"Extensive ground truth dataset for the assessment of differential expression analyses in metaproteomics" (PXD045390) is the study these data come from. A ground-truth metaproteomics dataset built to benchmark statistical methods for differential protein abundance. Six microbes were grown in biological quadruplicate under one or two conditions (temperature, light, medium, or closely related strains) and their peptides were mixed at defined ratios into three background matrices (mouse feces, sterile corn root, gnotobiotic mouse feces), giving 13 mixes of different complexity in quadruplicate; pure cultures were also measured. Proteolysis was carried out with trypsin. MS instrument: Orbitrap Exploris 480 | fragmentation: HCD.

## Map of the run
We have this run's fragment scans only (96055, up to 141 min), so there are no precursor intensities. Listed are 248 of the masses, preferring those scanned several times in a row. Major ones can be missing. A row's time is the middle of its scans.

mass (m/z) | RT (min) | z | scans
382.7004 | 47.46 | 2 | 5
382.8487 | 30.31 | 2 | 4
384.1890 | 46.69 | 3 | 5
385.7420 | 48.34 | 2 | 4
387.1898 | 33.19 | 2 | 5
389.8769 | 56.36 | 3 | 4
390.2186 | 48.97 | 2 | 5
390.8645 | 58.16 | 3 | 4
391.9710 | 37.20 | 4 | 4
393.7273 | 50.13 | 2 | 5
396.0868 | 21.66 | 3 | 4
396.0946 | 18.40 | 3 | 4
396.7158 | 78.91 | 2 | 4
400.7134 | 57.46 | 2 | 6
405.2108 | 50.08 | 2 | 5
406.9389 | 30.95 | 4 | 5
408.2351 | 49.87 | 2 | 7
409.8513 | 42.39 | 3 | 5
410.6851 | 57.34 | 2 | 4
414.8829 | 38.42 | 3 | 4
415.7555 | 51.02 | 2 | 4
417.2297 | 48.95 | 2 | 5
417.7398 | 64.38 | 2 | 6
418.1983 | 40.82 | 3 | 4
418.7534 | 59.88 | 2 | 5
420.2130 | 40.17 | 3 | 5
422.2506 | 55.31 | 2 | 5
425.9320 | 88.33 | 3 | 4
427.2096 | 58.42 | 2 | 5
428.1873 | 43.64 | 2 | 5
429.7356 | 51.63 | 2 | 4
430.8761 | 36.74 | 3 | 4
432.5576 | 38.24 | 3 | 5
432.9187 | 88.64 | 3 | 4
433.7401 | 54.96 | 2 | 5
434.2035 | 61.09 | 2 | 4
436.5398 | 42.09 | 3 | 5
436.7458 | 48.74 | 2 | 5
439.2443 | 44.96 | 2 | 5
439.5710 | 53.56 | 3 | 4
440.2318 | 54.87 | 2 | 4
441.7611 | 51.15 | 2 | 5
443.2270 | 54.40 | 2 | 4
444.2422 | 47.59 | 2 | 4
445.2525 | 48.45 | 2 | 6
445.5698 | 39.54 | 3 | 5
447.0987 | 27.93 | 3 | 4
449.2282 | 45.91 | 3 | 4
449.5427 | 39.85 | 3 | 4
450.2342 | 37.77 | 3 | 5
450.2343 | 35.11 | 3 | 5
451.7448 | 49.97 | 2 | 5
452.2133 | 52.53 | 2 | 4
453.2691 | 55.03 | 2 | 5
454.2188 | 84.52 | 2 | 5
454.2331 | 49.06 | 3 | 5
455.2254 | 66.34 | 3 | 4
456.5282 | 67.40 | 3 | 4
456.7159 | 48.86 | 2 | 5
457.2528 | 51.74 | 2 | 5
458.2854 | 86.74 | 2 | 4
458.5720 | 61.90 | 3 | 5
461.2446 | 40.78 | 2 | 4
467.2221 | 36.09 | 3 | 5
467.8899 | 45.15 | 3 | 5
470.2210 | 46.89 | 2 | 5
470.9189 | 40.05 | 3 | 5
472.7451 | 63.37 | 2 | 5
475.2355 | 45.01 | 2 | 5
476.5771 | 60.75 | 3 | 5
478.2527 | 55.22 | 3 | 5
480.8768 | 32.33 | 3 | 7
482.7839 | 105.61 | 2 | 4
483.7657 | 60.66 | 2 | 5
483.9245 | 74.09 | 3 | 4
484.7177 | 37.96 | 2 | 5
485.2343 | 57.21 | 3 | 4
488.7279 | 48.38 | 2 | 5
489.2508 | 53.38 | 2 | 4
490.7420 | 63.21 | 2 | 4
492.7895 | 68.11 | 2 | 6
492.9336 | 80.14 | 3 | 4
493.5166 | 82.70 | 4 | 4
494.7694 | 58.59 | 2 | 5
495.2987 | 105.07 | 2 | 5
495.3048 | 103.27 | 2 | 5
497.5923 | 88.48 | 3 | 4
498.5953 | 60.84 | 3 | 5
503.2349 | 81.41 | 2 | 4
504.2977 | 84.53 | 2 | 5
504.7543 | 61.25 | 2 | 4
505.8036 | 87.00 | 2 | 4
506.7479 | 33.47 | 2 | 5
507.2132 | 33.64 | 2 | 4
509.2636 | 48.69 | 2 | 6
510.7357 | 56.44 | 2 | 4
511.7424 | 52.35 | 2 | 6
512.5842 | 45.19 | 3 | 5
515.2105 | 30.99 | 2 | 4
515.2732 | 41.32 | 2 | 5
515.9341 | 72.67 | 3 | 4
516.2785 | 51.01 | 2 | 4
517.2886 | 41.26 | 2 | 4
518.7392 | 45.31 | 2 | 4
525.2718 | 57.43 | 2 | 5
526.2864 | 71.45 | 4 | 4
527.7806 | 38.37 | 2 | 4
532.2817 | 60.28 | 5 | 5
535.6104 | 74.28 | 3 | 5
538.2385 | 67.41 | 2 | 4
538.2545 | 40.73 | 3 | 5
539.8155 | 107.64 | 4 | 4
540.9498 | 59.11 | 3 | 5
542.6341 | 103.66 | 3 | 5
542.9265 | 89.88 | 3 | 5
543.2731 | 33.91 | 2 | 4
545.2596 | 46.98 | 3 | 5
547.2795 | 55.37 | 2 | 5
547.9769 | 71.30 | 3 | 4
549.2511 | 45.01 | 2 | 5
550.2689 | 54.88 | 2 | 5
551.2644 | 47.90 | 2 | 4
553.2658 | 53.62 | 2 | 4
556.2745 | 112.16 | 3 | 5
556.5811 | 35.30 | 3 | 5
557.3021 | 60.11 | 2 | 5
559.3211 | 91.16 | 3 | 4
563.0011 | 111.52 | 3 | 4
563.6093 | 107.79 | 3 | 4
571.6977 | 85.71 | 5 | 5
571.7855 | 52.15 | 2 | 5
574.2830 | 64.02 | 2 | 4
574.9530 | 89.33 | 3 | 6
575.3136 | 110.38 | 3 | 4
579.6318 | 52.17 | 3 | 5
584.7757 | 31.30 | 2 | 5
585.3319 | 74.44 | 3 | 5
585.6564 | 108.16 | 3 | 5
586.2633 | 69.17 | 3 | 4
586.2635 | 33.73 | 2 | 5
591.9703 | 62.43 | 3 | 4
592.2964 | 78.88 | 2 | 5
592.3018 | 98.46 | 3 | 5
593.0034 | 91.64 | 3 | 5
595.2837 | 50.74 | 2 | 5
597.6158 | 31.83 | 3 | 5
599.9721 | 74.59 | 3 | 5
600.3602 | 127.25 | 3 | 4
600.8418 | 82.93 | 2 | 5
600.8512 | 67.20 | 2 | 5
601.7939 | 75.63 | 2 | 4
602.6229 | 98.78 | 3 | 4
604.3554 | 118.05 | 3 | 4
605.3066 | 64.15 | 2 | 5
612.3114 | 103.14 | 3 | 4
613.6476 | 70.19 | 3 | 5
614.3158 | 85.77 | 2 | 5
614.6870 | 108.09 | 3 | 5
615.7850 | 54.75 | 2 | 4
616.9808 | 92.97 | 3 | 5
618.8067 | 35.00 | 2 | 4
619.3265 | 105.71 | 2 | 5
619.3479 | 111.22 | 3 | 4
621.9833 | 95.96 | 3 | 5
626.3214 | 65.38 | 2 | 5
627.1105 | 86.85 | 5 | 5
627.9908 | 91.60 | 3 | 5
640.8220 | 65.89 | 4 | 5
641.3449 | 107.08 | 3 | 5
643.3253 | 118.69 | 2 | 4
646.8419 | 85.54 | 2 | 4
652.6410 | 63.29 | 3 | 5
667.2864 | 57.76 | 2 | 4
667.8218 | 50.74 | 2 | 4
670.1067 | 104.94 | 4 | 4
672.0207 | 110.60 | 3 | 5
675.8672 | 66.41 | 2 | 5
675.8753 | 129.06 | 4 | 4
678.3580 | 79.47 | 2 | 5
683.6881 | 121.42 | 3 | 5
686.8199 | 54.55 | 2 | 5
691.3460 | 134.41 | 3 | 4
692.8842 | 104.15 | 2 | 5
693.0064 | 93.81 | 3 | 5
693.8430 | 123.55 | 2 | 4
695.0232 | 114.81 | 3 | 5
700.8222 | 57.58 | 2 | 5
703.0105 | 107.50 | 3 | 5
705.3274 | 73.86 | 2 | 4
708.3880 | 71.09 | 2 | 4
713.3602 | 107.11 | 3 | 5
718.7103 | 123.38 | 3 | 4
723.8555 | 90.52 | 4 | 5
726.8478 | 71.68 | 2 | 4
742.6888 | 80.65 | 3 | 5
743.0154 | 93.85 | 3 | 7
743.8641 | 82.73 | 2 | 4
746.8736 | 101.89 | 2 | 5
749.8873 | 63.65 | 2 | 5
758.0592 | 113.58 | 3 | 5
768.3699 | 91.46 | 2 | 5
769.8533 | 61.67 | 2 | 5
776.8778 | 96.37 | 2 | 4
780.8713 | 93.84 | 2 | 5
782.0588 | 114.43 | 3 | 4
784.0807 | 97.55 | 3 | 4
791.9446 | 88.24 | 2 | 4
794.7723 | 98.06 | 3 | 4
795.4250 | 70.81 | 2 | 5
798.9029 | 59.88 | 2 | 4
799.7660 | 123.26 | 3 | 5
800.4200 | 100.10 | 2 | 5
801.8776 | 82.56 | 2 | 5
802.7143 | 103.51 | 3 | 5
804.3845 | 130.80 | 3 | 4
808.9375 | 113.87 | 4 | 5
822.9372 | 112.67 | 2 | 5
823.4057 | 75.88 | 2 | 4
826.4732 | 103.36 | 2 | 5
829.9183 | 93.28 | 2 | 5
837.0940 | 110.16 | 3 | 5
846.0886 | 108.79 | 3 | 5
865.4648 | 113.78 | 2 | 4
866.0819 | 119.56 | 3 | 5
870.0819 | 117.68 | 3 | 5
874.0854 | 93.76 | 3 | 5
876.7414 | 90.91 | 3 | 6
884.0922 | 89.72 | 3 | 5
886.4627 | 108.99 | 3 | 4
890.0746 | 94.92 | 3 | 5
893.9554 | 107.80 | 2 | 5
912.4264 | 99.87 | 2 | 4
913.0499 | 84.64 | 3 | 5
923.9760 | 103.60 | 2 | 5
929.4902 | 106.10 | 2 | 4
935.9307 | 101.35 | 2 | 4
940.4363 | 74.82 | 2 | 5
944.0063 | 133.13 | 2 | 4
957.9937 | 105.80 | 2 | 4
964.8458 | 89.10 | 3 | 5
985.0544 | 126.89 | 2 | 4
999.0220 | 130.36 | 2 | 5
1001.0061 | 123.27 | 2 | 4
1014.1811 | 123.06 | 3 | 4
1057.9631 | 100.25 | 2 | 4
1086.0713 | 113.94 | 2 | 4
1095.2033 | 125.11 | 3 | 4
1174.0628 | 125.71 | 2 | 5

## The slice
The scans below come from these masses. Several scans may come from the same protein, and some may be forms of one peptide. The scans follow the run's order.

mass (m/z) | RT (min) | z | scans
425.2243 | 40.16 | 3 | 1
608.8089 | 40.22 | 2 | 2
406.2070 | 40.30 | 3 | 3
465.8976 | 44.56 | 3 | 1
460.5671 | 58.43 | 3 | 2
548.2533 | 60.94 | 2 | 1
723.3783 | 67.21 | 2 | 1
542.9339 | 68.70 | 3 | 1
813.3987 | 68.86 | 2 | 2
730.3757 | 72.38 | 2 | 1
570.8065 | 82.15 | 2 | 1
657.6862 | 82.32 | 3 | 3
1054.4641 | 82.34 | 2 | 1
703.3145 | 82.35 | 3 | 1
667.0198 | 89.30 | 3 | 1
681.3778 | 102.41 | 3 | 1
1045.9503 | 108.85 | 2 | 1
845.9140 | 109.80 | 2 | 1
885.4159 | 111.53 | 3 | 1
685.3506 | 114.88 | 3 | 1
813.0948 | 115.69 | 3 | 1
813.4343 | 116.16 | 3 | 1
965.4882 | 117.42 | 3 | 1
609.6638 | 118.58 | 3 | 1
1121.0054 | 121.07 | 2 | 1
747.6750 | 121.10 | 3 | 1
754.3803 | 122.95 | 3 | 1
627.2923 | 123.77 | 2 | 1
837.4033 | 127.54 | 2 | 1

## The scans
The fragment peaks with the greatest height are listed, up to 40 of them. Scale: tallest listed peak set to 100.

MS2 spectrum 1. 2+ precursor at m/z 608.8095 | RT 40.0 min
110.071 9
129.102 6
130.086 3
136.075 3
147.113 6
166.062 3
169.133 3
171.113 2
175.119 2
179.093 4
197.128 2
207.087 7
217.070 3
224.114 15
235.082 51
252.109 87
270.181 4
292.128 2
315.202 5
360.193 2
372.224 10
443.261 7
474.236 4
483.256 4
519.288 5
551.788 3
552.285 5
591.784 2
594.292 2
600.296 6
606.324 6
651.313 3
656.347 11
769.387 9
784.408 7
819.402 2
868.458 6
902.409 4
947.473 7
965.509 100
Peak annotations:
y(1) 147.113
y(3) 315.202
y(4) 372.224
y(5) 443.261
y(6) 606.324
y(7) 769.387
y(8) 868.458
y(9) 965.509
y(9)^2 483.256
y(10)^2 551.788
b(2) 252.109
b(8) 902.409
y(1)-18 129.102
y(1)-17 130.086
b(2)-17 235.082
a(2) 224.114
precursor-17^2 600.296
internal PV-28 169.133
internal PV 197.128
internal YAG 292.128
internal PVY 360.193
internal PVYYA 594.292
internal PVYYAG 651.313
immonium H 110.071
immonium Y 136.075
Candidates:
1. NHPVYYAGPAK | very strong

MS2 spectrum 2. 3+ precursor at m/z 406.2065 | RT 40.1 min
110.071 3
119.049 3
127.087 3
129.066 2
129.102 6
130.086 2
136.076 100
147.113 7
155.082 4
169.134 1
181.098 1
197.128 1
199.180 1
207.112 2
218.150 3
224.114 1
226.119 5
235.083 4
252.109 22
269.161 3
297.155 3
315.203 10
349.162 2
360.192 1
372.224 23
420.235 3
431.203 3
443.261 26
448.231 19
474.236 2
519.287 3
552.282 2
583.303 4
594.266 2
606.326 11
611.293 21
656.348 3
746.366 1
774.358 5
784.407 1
Same neutral mass as scan 1, at another charge and at about the same time. Recurring here: that scan's b(2), y(1), y(3), y(4), y(5) and y(6).
Peak annotations:
y(1) 147.113
y(2) 218.150
y(3) 315.203
y(4) 372.224
y(5) 443.261
y(6) 606.326
b(2) 252.109
b(3) 349.162
b(4) 448.231
b(5) 611.293
b(6) 774.358
y(1)-18 129.102
y(1)-17 130.086
b(2)-17 235.083
b(4)-17 431.203
b(5)-17 594.266
a(2) 224.114
a(4) 420.235
a(5) 583.303
a(6) 746.366
internal GP-28 127.087
internal AG 129.066
internal GP 155.082
internal PV-28 169.134
internal PV 197.128
internal AGP 226.119
internal AGPA 297.155
internal PVY 360.192
immonium H 110.071
immonium Y 136.076
Candidates:
1. NHPVYYAGPAK | very strong

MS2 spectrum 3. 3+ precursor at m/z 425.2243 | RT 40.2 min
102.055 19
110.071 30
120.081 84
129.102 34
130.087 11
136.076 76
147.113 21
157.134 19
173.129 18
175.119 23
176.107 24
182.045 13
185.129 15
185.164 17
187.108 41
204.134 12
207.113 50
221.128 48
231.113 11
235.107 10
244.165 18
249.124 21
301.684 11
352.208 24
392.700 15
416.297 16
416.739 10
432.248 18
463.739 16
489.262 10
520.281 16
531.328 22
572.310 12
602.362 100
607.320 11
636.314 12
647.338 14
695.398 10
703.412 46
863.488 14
Peak annotations:
y(1) 147.113
y(2) 204.134
y(7) 647.338
y(8)^2 392.700
y(10)^2 463.739
y(11)^2 520.281
b(2) 235.107
y(1)-18 129.102
y(1)-17 130.087
y(2)-17 187.108
y(6)-18 572.310
a(2) 207.113
immonium H 110.071
immonium Y 136.076
Candidates:
1. AYIAAHGDTVAGK | very strong

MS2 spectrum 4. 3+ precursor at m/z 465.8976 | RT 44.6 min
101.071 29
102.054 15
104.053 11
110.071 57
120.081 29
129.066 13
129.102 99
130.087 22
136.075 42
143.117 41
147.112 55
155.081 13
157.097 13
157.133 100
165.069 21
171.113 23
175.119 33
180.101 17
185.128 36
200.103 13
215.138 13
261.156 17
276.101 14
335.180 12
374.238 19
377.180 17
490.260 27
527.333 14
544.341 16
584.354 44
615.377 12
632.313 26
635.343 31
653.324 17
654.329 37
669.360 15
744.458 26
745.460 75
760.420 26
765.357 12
Peak annotations:
y(1) 147.112
y(5) 635.343
y(1)-18 129.102
y(1)-17 130.087
y(6)-17 765.357
a(2) 215.138
immonium E 102.054
immonium M 104.053
immonium Y 136.075
Candidates:
1. LEKGEGM(ox)PDYLK | weak

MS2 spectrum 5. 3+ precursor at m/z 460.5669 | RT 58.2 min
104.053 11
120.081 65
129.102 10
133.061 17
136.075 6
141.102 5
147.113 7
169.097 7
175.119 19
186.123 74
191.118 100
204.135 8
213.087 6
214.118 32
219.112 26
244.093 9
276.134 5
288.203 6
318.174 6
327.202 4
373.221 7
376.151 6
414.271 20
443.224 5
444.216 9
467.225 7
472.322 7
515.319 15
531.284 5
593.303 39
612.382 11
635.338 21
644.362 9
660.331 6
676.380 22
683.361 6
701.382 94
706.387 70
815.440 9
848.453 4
Peak annotations:
y(1) 147.113
y(5) 635.338
y(5)^2 318.174
y(1)-18 129.102
immonium M 104.053
immonium Y 136.075
Candidates:
1. LEKGEGMPDYLK | weak

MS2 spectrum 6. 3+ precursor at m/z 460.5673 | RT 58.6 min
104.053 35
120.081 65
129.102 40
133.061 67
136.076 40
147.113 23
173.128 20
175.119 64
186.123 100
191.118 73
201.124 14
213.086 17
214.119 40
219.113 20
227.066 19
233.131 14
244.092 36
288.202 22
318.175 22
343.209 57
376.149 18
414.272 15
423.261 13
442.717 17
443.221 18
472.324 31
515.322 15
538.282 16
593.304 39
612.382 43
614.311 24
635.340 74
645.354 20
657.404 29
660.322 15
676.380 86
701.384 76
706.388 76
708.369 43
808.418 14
Peak annotations:
y(1) 147.113
y(3) 423.261
y(4) 538.282
y(5) 635.340
y(5)^2 318.175
b(6) 614.311
y(1)-18 129.102
immonium M 104.053
immonium Y 136.076
Candidates:
1. LEKGEGMPDYLK | strong

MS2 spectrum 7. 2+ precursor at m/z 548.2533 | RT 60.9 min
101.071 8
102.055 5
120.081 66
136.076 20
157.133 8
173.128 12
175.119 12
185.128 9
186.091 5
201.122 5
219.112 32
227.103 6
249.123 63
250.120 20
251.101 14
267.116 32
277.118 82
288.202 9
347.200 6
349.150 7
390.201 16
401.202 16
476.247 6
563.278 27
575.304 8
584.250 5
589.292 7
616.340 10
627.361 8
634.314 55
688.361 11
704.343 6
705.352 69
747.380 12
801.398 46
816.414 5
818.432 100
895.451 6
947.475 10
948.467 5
Peak annotations:
y(5) 575.304
y(6) 704.343
y(7) 801.398
y(7)^2 401.202
y(2)-17 201.122
a(2) 267.116
immonium E 102.055
immonium Y 136.076
Candidates:
1. YMPEIDEAK | strong
Likely also present: FELAASEATR, 2+, precursor 547.78. Ions: y(1) 175.119, b(2) 277.118, b(3) 390.201, y(4) 476.247, y(5) 563.278, y(6) 634.314, y(7) 705.352, y(8) 818.432, y(9) 947.475

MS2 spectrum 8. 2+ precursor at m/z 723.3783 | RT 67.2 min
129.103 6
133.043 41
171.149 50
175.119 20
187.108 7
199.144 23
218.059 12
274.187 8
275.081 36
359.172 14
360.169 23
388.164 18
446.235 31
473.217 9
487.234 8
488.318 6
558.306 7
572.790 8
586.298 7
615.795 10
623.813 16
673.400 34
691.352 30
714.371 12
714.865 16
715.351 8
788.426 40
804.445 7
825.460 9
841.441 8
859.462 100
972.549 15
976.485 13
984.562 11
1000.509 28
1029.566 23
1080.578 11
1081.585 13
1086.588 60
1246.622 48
Peak annotations:
y(1) 175.119
y(2) 274.187
y(4) 488.318
y(6) 673.400
y(7) 788.426
y(8) 859.462
y(9) 972.549
y(10) 1029.566
y(11) 1086.588
y(12) 1246.622
y(12)^2 623.813
b(2) 199.144
b(3) 359.172
b(5) 473.217
b(6) 586.298
a(2) 171.149
a(6) 558.306
precursor-17^2 714.371
internal C(cam)G 218.059
internal C(cam)GG 275.081
internal C(cam)GGI 388.164
immonium C(cam) 133.043
Candidates:
1. VVC(cam)GGIADGQTIVR with an M+1 precursor | strong

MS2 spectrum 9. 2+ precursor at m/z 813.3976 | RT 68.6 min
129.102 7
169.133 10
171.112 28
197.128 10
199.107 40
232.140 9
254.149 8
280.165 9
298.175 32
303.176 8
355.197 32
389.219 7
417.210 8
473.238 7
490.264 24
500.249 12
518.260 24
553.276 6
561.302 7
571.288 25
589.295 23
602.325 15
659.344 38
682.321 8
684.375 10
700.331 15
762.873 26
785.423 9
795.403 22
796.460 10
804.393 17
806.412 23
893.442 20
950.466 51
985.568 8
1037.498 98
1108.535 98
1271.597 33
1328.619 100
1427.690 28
Peak annotations:
y(2) 232.140
y(3) 303.176
y(6) 602.325
y(7) 659.344
y(8) 806.412
y(9) 893.442
y(10) 950.466
y(11) 1037.498
y(12) 1108.535
y(13) 1271.597
y(14) 1328.619
y(15) 1427.690
y(16)^2 762.873
b(2) 199.107
b(3) 298.175
b(4) 355.197
b(5) 518.260
b(6) 589.295
b(3)-18 280.165
b(5)-18 500.249
b(6)-18 571.288
a(2) 171.112
a(5) 490.264
a(6) 561.302
precursor-18^2 804.393
internal PV-28 169.133
internal PV 197.128
internal PVG 254.149
internal PVGY 417.210
Candidates:
1. TPVGYASGSFGPTTAGR | very strong

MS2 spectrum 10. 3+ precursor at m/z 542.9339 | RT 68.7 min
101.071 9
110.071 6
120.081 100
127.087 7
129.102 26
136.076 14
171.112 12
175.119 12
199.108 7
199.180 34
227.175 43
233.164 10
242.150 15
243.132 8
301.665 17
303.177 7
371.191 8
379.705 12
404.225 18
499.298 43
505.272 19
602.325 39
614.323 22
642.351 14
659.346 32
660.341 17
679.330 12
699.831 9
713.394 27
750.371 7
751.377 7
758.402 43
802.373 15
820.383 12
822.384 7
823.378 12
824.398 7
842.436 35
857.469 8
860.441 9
Peak annotations:
y(1) 175.119
y(3) 303.177
y(4) 404.225
y(5) 505.272
y(6) 602.325
y(6)^2 301.665
y(7) 659.346
b(2) 199.108
b(9) 820.383
b(9)-18 802.373
a(2) 171.112
internal PTTA 371.191
immonium F 120.081
immonium Y 136.076
Candidates:
1. TPVGYASGSFGPTTAGR with an M+1 precursor | very strong

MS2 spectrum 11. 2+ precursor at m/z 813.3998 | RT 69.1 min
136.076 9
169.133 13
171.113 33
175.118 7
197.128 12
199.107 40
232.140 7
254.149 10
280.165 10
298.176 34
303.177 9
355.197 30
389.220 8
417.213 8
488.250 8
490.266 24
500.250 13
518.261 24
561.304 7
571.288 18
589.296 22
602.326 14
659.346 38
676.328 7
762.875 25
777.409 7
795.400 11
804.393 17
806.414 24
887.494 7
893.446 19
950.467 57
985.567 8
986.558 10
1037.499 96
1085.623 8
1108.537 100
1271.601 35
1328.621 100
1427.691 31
Same precursor as scan 9 and at about the same time. The peaks in common include scan 9's y(9), y(10), y(11), y(12), y(13), y(14), y(15) and y(16)^2.
Peak annotations:
y(1) 175.118
y(2) 232.140
y(3) 303.177
y(6) 602.326
y(7) 659.346
y(8) 806.414
y(9) 893.446
y(10) 950.467
y(11) 1037.499
y(12) 1108.537
y(13) 1271.601
y(14) 1328.621
y(15) 1427.691
y(16)^2 762.875
b(2) 199.107
b(3) 298.176
b(4) 355.197
b(5) 518.261
b(6) 589.296
b(7) 676.328
y(5)-17 488.250
b(3)-18 280.165
b(5)-18 500.250
b(6)-18 571.288
a(2) 171.113
a(5) 490.266
a(6) 561.304
precursor-18^2 804.393
internal PV-28 169.133
internal PV 197.128
internal PVG 254.149
internal PVGY 417.213
immonium Y 136.076
Candidates:
1. TPVGYASGSFGPTTAGR | very strong

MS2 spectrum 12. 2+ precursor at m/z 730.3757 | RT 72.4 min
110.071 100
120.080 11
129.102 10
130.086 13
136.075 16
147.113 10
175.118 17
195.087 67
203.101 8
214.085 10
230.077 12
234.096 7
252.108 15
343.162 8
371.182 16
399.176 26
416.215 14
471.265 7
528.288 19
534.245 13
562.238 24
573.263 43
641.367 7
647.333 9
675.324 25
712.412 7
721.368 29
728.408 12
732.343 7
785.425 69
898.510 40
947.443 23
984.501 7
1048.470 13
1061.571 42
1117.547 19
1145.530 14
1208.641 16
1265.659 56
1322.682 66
Peak annotations:
y(1) 175.118
y(5) 471.265
y(6) 528.288
y(7) 641.367
y(8) 728.408
y(9) 785.425
y(10) 898.510
y(11) 1061.571
y(12) 1208.641
y(13) 1265.659
y(14) 1322.682
b(2) 195.087
b(3) 252.108
b(4) 399.176
b(5) 562.238
b(6) 675.324
b(7) 732.343
b(3)-18 234.096
a(4) 371.182
a(5) 534.245
a(6) 647.333
precursor-18^2 721.368
immonium H 110.071
immonium F 120.080
immonium Y 136.075
Candidates:
1. HGGFYLGSIGGPAAR | very strong

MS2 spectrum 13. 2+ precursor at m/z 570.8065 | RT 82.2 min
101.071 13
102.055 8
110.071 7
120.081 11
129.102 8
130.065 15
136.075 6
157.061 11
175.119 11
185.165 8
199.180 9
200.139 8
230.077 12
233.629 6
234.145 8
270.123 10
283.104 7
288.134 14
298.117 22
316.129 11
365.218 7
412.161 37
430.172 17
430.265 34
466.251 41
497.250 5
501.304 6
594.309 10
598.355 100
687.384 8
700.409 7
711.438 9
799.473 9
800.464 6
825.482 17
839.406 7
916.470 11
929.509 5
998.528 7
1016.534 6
Peak annotations:
y(2) 234.145
y(4) 430.265
y(5) 501.304
y(6) 598.355
y(7) 711.438
y(8) 825.482
b(2) 316.129
b(3) 430.172
y(1)-18 129.102
b(2)-18 298.117
b(3)-18 412.161
a(1) 102.055
a(2) 288.134
internal PAPV 365.218
Candidates:
1. EWNIPAPVSK | very strong

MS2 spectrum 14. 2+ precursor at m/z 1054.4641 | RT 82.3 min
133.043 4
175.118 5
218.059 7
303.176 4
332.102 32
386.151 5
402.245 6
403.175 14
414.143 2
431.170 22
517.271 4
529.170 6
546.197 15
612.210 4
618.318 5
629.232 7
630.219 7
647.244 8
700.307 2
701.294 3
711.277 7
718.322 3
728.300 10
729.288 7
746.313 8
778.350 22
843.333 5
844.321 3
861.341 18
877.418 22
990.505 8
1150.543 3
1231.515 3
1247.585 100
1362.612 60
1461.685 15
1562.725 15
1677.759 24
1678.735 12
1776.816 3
Peak annotations:
y(1) 175.118
y(2) 303.176
y(3) 402.245
y(4) 517.271
y(5) 618.318
y(6) 778.350
y(7) 877.418
y(8) 990.505
y(9) 1150.543
y(10) 1247.585
y(11) 1362.612
y(12) 1461.685
y(13) 1562.725
y(14) 1677.759
y(15) 1776.816
b(2) 218.059
b(3) 332.102
b(4) 431.170
b(5) 546.197
b(6) 647.244
b(7) 746.313
b(8) 861.341
b(11) 1231.515
b(4)-17 414.143
b(5)-17 529.170
b(6)-18 629.232
b(6)-17 630.219
b(7)-18 728.300
b(7)-17 729.288
b(8)-18 843.333
b(8)-17 844.321
a(1) 133.043
a(4) 403.175
a(7) 718.322
Candidates:
1. C(cam)GNVDTVDPC(cam)IVC(cam)TDVQR | very strong

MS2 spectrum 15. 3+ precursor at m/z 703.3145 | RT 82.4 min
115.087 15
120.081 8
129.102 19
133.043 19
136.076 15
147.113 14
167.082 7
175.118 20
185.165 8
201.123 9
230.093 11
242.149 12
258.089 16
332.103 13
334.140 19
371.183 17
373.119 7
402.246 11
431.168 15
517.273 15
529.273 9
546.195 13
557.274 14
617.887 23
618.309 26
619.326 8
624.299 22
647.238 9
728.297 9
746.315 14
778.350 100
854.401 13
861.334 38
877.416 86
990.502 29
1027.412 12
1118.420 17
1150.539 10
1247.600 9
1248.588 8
The same neutral mass as scan 14, at another charge and at about the same time. The peaks in common include that scan's y(3), y(4), y(5), y(6), y(7), y(8), y(9) and y(10).
Peak annotations:
y(1) 175.118
y(3) 402.246
y(4) 517.273
y(5) 618.309
y(6) 778.350
y(7) 877.416
y(8) 990.502
y(9) 1150.539
y(10) 1247.600
y(10)^2 624.299
b(3) 332.103
b(4) 431.168
b(5) 546.195
b(6) 647.238
b(7) 746.315
b(8) 861.334
b(10) 1118.420
b(7)-18 728.297
a(1) 133.043
internal TV 201.123
internal PC(cam)-28 230.093
internal PC(cam) 258.089
internal DPC(cam) 373.119
Candidates:
1. C(cam)GNVDTVDPC(cam)IVC(cam)TDVQR | very strong

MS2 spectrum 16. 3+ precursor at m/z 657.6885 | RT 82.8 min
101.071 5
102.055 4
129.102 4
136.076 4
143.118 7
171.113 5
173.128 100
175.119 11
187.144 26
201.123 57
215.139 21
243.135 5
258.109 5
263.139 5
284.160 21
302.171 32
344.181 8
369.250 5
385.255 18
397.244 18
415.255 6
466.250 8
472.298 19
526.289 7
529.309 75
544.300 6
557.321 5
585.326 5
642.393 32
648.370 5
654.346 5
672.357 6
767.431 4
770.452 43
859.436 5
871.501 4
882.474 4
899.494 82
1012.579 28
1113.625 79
Peak annotations: none
Candidates: no confident match
Several fragments fit a peptide of similar m/z: TVTIEQIGSPIR, 2+, precursor 657.38. Ions: y(1) 175.119, b(2) 201.123, b(3) 302.171, y(3) 385.255, b(4) 415.255, y(5) 529.309, b(5) 544.300, y(6) 642.393, b(6) 672.357, y(7) 770.452, y(8) 899.494, y(9) 1012.579, y(10) 1113.625

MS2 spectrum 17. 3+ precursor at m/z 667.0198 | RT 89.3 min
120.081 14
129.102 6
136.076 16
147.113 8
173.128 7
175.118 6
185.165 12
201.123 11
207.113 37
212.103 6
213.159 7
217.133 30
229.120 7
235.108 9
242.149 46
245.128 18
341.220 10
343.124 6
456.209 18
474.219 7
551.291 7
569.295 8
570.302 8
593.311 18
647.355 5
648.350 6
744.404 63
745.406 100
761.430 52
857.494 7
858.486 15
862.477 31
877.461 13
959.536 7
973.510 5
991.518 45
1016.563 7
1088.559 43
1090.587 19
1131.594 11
Peak annotations: none
Candidates: not identified
Several fragments fit a peptide of similar m/z: GAIVETPLTFQR, 2+, precursor 666.37. Ions: y(1) 175.118, b(3) 242.149, b(4) 341.220, y(4) 551.291, y(6) 761.430, y(7) 862.477, y(8) 991.518, y(9) 1090.587

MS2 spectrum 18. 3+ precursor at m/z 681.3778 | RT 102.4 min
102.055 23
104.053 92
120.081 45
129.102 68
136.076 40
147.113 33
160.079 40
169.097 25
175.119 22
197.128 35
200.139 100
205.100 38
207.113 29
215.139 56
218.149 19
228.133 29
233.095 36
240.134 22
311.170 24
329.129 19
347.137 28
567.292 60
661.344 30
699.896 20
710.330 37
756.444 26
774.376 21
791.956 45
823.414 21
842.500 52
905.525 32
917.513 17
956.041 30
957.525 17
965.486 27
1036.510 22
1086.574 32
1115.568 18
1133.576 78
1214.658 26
Peak annotations:
y(1) 147.113
y(2) 218.149
y(8) 842.500
y(9) 957.525
y(10) 1086.574
y(11) 1214.658
y(13)^2 699.896
y(14)^2 756.444
y(15)^2 791.956
y(17)^2 905.525
y(18)^2 956.041
b(2) 233.095
b(3) 347.137
y(1)-18 129.102
y(2)-18 200.139
b(3)-18 329.129
a(2) 205.100
immonium E 102.055
immonium M 104.053
Candidates:
1. MTNLALALKEDPEIATLAK | very strong
Likely also present: NIPAAALGFMAER, 2+, precursor 680.86. Ions: y(1) 175.119, b(2) 228.133, y(6) 710.330, y(7) 823.414, y(9) 965.486, y(11) 1133.576

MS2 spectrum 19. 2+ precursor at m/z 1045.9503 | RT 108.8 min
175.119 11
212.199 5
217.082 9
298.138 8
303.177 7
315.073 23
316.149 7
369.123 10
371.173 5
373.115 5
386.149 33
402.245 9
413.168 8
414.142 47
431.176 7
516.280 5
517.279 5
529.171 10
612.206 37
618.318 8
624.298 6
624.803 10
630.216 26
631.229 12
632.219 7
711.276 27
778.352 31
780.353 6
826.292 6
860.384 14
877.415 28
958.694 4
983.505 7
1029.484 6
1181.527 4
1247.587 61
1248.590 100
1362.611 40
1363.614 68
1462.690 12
Compared with scan 14, the neutral mass is about 17.03 Da lighter. Shared peaks include scan 14's y(2), y(3), y(4), y(5), y(6), y(7), y(10) and y(11). Shifted by that mass: that scan's b(3) to 315.073, b(4) to 414.142, b(5) to 529.171, b(6) to 630.216.
Peak annotations:
y(1) 175.119
y(2) 303.177
y(3) 402.245
y(4) 517.279
y(5) 618.318
y(6) 778.352
y(7) 877.415
y(10) 1247.587
y(10)^2 624.298
y(11) 1362.611
b(3) 315.073
b(4) 414.142
b(5) 529.171
b(6) 630.216
y(7)-17 860.384
b(6)-18 612.206
b(7)-18 711.276
b(8)-18 826.292
a(4) 386.149
internal DT 217.082
internal VDT-18 298.138
internal VDT 316.149
internal PC(cam)I 371.173
internal DPC(cam) 373.115
internal N(-nh3)VDT 413.168
internal DTVD 431.176
y(10)^2 iso1 624.803
Candidates:
1. C(cam)GN(-nh3)VDTVDPC(cam)IVC(cam)TDVQR | moderate

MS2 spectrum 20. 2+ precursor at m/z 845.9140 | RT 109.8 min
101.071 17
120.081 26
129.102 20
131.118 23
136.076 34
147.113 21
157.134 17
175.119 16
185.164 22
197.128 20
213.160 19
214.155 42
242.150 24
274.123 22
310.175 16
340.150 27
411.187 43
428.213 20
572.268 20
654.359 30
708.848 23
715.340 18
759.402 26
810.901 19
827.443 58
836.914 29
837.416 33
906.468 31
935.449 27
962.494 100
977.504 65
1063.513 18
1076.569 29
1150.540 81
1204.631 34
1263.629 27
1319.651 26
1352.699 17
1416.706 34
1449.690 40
Peak annotations:
y(1) 147.113
y(2) 310.175
y(4) 572.268
y(7) 935.449
y(8) 1063.513
y(9) 1150.540
y(10) 1263.629
y(12) 1449.690
b(2) 242.150
b(4) 428.213
y(1)-18 129.102
b(3)-17 340.150
b(4)-17 411.187
a(1) 101.071
a(2) 214.155
precursor-18^2 836.914
immonium F 120.081
immonium Y 136.076
precursor-18^2 iso1 837.416
Candidates:
1. QLDALSQSYIDFYK | strong
Likely also present: APGFDQVAFGDIEAVR, 2+, precursor 846.42. Ions: y(1) 175.119, b(7) 715.340, y(7) 759.402, y(8) 906.468, y(9) 977.504, y(10) 1076.569, y(11) 1204.631, y(12) 1319.651

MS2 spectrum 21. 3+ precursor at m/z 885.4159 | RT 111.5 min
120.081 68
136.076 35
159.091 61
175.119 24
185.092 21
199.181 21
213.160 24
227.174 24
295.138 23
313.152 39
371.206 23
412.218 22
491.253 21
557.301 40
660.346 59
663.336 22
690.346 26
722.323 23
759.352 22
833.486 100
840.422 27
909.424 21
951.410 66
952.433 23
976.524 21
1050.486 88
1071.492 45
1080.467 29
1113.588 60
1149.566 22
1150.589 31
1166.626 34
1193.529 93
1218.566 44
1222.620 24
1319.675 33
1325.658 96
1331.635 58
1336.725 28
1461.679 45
Peak annotations:
y(1) 175.119
y(6) 690.346
y(8) 951.410
y(9) 1050.486
y(10) 1149.566
y(13) 1461.679
b(7) 722.323
b(10) 1080.467
b(11) 1193.529
internal PSQ-18 295.138
internal PSQ 313.152
internal PSQV 412.218
immonium F 120.081
immonium W 159.091
Candidates:
1. HFPPDGAWDGLPSQVVC(cam)TGIESER | strong
Likely also present: RLVDC(cam)DPASGFLPDPGSAEAALAAGAK, 3+, precursor 886.11. Ions: b(10) 1071.492, y(13) 1113.588, y(15) 1325.658, b(12) 1331.635

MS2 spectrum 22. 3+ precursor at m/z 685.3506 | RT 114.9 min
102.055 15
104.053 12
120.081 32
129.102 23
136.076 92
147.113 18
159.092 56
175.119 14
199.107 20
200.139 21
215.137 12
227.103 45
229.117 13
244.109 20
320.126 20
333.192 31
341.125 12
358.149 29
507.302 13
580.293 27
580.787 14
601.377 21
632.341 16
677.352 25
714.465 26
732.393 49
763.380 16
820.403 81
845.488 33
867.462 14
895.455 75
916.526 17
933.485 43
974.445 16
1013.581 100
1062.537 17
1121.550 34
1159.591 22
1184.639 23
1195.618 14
Peak annotations:
y(1) 147.113
y(2) 333.192
y(5) 632.341
y(6) 763.380
y(7) 820.403
y(8) 933.485
y(9) 1062.537
y(10) 1159.591
y(10)^2 580.293
b(6) 732.393
b(7) 895.455
b(9) 1121.550
y(1)-18 129.102
a(7) 867.462
internal PE-28 199.107
internal PE 227.103
internal VE 229.117
immonium E 102.055
immonium M 104.053
immonium F 120.081
immonium Y 136.076
immonium W 159.092
Candidates:
1. KVEVFEYPELGMEAVWK | very strong
Likely also present: WGNPAMIALLER, 2+, precursor 685.87. Ions: y(1) 175.119, b(2) 244.109, b(3) 358.149, y(7) 845.488, y(8) 916.526, y(9) 1013.581, y(11) 1184.639

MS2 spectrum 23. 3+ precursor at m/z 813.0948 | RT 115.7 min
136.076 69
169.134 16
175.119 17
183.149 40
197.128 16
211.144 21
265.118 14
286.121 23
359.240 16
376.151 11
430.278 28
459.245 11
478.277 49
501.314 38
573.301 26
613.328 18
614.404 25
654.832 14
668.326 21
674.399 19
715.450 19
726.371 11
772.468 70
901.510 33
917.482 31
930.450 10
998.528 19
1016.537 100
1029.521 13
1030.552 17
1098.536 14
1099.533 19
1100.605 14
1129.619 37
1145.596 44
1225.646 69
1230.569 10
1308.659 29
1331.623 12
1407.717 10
Peak annotations:
y(1) 175.119
y(3) 359.240
y(4) 430.278
y(5) 501.314
y(6) 614.404
y(7) 715.450
y(8) 772.468
y(9) 901.510
y(10) 1016.537
y(11) 1129.619
y(13) 1407.717
b(5) 478.277
b(7) 674.399
b(10) 917.482
b(10)^2 459.245
b(12) 1145.596
b(12)^2 573.301
b(13) 1308.659
b(13)^2 654.832
y(10)-18 998.528
internal VP-28 169.134
internal VP 197.128
immonium Y 136.076
Candidates:
1. LAHGVPVGGELDYLDEGTLAAALR | very strong

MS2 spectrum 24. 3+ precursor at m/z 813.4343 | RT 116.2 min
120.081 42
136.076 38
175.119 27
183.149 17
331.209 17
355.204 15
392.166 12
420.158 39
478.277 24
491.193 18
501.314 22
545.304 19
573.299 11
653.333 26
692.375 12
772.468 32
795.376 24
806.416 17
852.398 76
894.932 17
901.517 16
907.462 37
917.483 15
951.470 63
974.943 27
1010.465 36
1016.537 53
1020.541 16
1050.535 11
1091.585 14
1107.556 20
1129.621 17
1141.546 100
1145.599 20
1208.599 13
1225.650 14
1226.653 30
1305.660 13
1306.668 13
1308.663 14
Peak annotations:
y(1) 175.119
y(5) 501.314
y(8) 772.468
y(9) 901.517
y(10) 1016.537
y(11) 1129.621
b(5) 478.277
b(10) 917.483
b(12) 1145.599
b(12)^2 573.299
b(13) 1308.663
immonium Y 136.076
Candidates:
1. LAHGVPVGGELDYLDEGTLAAALR with an M+1 precursor | strong

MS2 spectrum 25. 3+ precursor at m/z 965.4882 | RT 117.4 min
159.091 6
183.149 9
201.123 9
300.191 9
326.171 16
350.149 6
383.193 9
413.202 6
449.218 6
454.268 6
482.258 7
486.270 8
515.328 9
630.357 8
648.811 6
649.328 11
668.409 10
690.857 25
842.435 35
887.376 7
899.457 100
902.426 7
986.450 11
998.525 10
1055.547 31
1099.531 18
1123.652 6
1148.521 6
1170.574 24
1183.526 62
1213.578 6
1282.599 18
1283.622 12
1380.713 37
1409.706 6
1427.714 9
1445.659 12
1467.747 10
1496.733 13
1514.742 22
Peak annotations:
y(4) 515.328
y(5) 630.357
y(7) 842.435
y(8) 899.457
y(9) 998.525
y(10) 1055.547
y(11) 1170.574
y(13) 1380.713
y(13)^2 690.857
y(14) 1467.747
b(9) 887.376
b(10) 986.450
b(11) 1099.531
b(13) 1213.578
b(15) 1427.714
b(16) 1514.742
b(14)-18^2 648.811
b(15)-18 1409.706
b(16)-18 1496.733
internal PLD 326.171
internal PLDG 383.193
internal SPLD 413.202
internal PLDGV 482.258
Candidates:
1. AGAMNAAYHVLGGTLSPLDGVGPDDLNIR | strong
Likely also present: SLVWYVPENFEEAGYK, 2+, precursor 965.96. Ions: b(2) 201.123, b(3) 300.191, b(4) 486.270, y(10) 1183.526, y(11) 1282.599, y(12) 1445.659

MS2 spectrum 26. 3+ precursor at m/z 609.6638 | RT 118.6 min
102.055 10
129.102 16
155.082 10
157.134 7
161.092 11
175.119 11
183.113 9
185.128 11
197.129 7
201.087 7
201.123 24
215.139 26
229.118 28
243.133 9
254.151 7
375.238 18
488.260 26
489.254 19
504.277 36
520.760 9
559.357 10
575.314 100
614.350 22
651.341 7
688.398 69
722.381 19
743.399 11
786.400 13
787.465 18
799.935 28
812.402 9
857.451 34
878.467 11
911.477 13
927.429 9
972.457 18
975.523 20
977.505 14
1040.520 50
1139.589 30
Peak annotations:
y(1) 175.119
y(3) 375.238
y(4) 504.277
y(5) 575.314
y(6) 688.398
y(7) 787.465
y(13)^2 743.399
y(14)^2 799.935
y(15)^2 857.451
b(2) 229.118
b(8) 911.477
b(9) 1040.520
b(9)^2 520.760
b(10) 1139.589
a(2) 201.123
internal LA-28 157.134
internal LA 185.128
internal AE 201.087
internal EL-28 215.139
internal EL 243.133
immonium E 102.055
Candidates:
1. IDLNRPMAEVLAELSR | very strong

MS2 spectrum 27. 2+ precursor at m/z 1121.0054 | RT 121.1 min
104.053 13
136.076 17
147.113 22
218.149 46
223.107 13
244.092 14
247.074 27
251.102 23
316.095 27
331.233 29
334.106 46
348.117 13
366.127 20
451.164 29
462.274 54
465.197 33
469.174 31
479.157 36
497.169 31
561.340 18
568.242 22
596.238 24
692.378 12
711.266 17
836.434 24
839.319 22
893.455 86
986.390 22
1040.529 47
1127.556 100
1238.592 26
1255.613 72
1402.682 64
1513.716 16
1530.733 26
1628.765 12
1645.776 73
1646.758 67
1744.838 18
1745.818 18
Peak annotations:
y(1) 147.113
y(2) 218.149
y(3) 331.233
y(4) 462.274
y(5) 561.340
y(6) 692.378
y(8) 836.434
y(9) 893.455
y(10) 1040.529
y(11) 1127.556
y(12) 1255.613
y(13) 1402.682
y(14) 1530.733
y(15) 1645.776
y(16) 1744.838
b(2) 247.074
b(3) 334.106
b(4) 497.169
b(5) 596.238
b(6) 711.266
b(7) 839.319
b(8) 986.390
y(12)-17 1238.592
y(14)-17 1513.716
b(3)-18 316.095
b(4)-18 479.157
a(4) 469.174
a(5) 568.242
internal SY-28 223.107
internal DQ 244.092
internal SY 251.102
internal DSY-18 348.117
internal DSY 366.127
internal DSYV 465.197
immonium M 104.053
immonium Y 136.076
Candidates:
1. MDSYVDQFQSFGGSMVMLAK | very strong

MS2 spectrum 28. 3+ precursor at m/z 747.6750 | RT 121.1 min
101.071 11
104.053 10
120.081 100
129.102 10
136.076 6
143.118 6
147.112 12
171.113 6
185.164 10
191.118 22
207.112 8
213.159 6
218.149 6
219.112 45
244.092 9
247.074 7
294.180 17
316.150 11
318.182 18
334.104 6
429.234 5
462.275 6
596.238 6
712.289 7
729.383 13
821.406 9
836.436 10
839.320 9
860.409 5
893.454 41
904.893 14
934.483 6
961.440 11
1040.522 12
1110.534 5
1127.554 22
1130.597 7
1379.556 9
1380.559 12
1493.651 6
Same neutral mass as scan 27, at another charge and at about the same time. Shared peaks include that scan's b(7), y(1), y(2), y(4), y(8), y(9), y(10) and y(11).
Peak annotations:
y(1) 147.112
y(2) 218.149
y(4) 462.275
y(8) 836.436
y(9) 893.454
y(10) 1040.522
y(11) 1127.554
b(2) 247.074
b(3) 334.104
b(5) 596.238
b(7) 839.320
y(1)-18 129.102
y(11)-17 1110.534
internal DQ 244.092
immonium Q 101.071
immonium M 104.053
immonium F 120.081
immonium Y 136.076
Candidates:
1. MDSYVDQFQSFGGSMVMLAK | very strong

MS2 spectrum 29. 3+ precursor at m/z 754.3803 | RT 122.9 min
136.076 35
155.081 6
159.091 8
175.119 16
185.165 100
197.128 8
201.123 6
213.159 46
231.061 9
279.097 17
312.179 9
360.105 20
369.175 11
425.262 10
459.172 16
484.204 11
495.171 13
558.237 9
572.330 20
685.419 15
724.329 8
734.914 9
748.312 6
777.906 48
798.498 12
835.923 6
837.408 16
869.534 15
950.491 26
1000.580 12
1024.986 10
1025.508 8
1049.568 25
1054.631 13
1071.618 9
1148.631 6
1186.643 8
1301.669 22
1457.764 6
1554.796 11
Peak annotations:
y(1) 175.119
y(2) 312.179
y(3) 425.262
y(4) 572.330
y(5) 685.419
y(6) 798.498
y(7) 869.534
y(8) 1000.580
y(9) 1071.618
y(10) 1186.643
y(11) 1301.669
y(13) 1457.764
y(14) 1554.796
y(14)^2 777.906
y(18)^2 1024.986
b(2) 213.159
a(2) 185.165
internal PG 155.081
internal DD 231.061
internal YD 279.097
internal DPGV 369.175
internal PGVDD 484.204
internal YDTD 495.171
immonium Y 136.076
Candidates:
1. VIYDTDPGVDDAMALLFLHR | very strong

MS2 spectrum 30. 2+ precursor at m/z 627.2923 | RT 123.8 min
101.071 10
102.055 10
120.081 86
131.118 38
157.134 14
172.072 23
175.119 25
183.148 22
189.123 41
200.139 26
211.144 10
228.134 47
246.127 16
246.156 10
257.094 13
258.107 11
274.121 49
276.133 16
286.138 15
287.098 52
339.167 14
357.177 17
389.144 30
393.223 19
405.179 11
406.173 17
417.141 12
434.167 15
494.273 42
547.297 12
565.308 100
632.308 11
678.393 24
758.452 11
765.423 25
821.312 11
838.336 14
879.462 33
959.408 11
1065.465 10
Peak annotations:
y(2) 189.123
b(2) 172.072
b(3) 287.098
b(4) 434.167
b(7) 838.336
b(9) 1065.465
y(3)-17 286.138
b(4)-17 417.141
b(7)-17 821.312
a(4) 406.173
internal ELN-18 339.167
internal ELN 357.177
internal FQE 405.179
immonium Q 101.071
immonium E 102.055
immonium F 120.081
Candidates:
1. GNDFFQELNLG | very strong

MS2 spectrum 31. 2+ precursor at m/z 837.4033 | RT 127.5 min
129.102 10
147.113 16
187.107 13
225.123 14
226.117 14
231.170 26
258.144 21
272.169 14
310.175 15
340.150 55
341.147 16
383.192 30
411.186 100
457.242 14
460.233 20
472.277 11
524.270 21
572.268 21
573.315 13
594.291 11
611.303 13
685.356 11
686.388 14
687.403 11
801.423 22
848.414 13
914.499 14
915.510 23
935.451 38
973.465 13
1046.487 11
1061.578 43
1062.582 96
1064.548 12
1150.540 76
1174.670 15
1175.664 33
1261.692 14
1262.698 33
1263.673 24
Compared with scan 20, this peptide measures about 17.02 Da lighter. Shared peaks include scan 20's y(1), y(2), y(4), y(7) and y(9). Shifted by that mass: scan 20's b(2) to 225.123, b(4) to 411.186.
Peak annotations:
y(1) 147.113
y(2) 310.175
y(3) 457.242
y(4) 572.268
y(5) 685.356
y(6) 848.414
y(7) 935.451
y(9) 1150.540
b(2) 225.123
b(3) 340.150
b(4) 411.186
b(5) 524.270
b(6) 611.303
y(1)-18 129.102
y(8)-17 1046.487
a(4) 383.192
Candidates:
1. (pyro)-QLDALSQSYIDFYK | very strong
Likely also present: ADGPASIFIDIIGMPR, 2+, precursor 836.94. Ions: y(2) 272.169, b(4) 341.147, y(4) 460.233, y(5) 573.315, y(7) 801.423, y(9) 1061.578, y(10) 1174.670, y(11) 1261.692

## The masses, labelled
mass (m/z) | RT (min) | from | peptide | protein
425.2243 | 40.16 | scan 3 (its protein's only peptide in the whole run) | AYIAAHGDTVAGK | Substrate-binding ABC transporter protein (Q1M8Y3) (rests on one peptide)
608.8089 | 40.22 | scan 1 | NHPVYYAGPAK | fumA
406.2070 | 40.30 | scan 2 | NHPVYYAGPAK | fumA
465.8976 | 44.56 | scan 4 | LEKGEGM(ox)PDYLK (uncertain) | fumA, if the peptide is right
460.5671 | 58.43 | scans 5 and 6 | LEKGEGMPDYLK | fumA
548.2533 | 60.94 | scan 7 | YMPEIDEAK | fumA
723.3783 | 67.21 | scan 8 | VVC(cam)GGIADGQTIVR with an M+1 precursor | Inosine-uridine preferring nucleoside hydrolase (Q1MFF9)
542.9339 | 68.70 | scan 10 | TPVGYASGSFGPTTAGR with an M+1 precursor | fumA
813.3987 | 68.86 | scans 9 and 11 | TPVGYASGSFGPTTAGR | fumA
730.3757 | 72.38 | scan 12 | HGGFYLGSIGGPAAR | fumA
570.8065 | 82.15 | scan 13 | EWNIPAPVSK | Inosine-uridine preferring nucleoside hydrolase (Q1MFF9)
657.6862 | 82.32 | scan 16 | no label | -
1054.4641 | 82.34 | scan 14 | C(cam)GNVDTVDPC(cam)IVC(cam)TDVQR | recR
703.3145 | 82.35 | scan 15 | C(cam)GNVDTVDPC(cam)IVC(cam)TDVQR | recR
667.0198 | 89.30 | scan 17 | no label | -
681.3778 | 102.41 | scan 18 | MTNLALALKEDPEIATLAK | Inosine-uridine preferring nucleoside hydrolase (Q1MFF9)
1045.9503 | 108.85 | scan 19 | C(cam)GN(-nh3)VDTVDPC(cam)IVC(cam)TDVQR (uncertain) | recR, if the peptide is right
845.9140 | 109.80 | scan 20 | QLDALSQSYIDFYK | Inosine-uridine preferring nucleoside hydrolase (Q1MFF9)
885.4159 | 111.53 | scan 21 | HFPPDGAWDGLPSQVVC(cam)TGIESER | Inosine-uridine preferring nucleoside hydrolase (Q1MFF9)
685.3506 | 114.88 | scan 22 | KVEVFEYPELGMEAVWK | fumA
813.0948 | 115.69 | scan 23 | LAHGVPVGGELDYLDEGTLAAALR | recR
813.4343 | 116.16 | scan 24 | LAHGVPVGGELDYLDEGTLAAALR with an M+1 precursor | recR
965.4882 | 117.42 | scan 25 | AGAMNAAYHVLGGTLSPLDGVGPDDLNIR | recR
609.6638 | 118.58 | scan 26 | IDLNRPMAEVLAELSR | fumA
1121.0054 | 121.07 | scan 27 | MDSYVDQFQSFGGSMVMLAK | fumA
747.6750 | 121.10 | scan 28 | MDSYVDQFQSFGGSMVMLAK | fumA
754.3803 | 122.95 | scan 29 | VIYDTDPGVDDAMALLFLHR | Inosine-uridine preferring nucleoside hydrolase (Q1MFF9)
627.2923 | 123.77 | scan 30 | GNDFFQELNLG | fumA
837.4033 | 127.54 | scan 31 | (pyro)-QLDALSQSYIDFYK | Inosine-uridine preferring nucleoside hydrolase (Q1MFF9)

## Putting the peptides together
- Scans 1, 2, 6, 7, 9, 10, 11, 12, 22, 26, 27, 28 and 30: 9 peptides of Fumarate hydratase class I (fumA, Q1MFT1, Rhizobium johnstonii). These scans cover residues 339-347, 355-370, 398-457, 471-485, 493-509 and 525-535 of its 535 residues. Scans 4 and 5 may belong here too.
- Scans 8, 13, 18, 20, 21, 29 and 31: 6 peptides of Inosine-uridine preferring nucleoside hydrolase (RL2825, Q1MFF9, Rhizobium johnstonii). These scans cover residues 4-23, 54-63, 129-147, 218-231, 264-277 and 282-305 of its 317 residues.
- Scans 14, 15, 23, 24 and 25: 3 peptides of Recombination protein RecR (recR, Q1MN32, Rhizobium johnstonii). These scans cover residues 63-80, 100-128 and 173-196 of its 201 residues. Scan 19 may belong here too.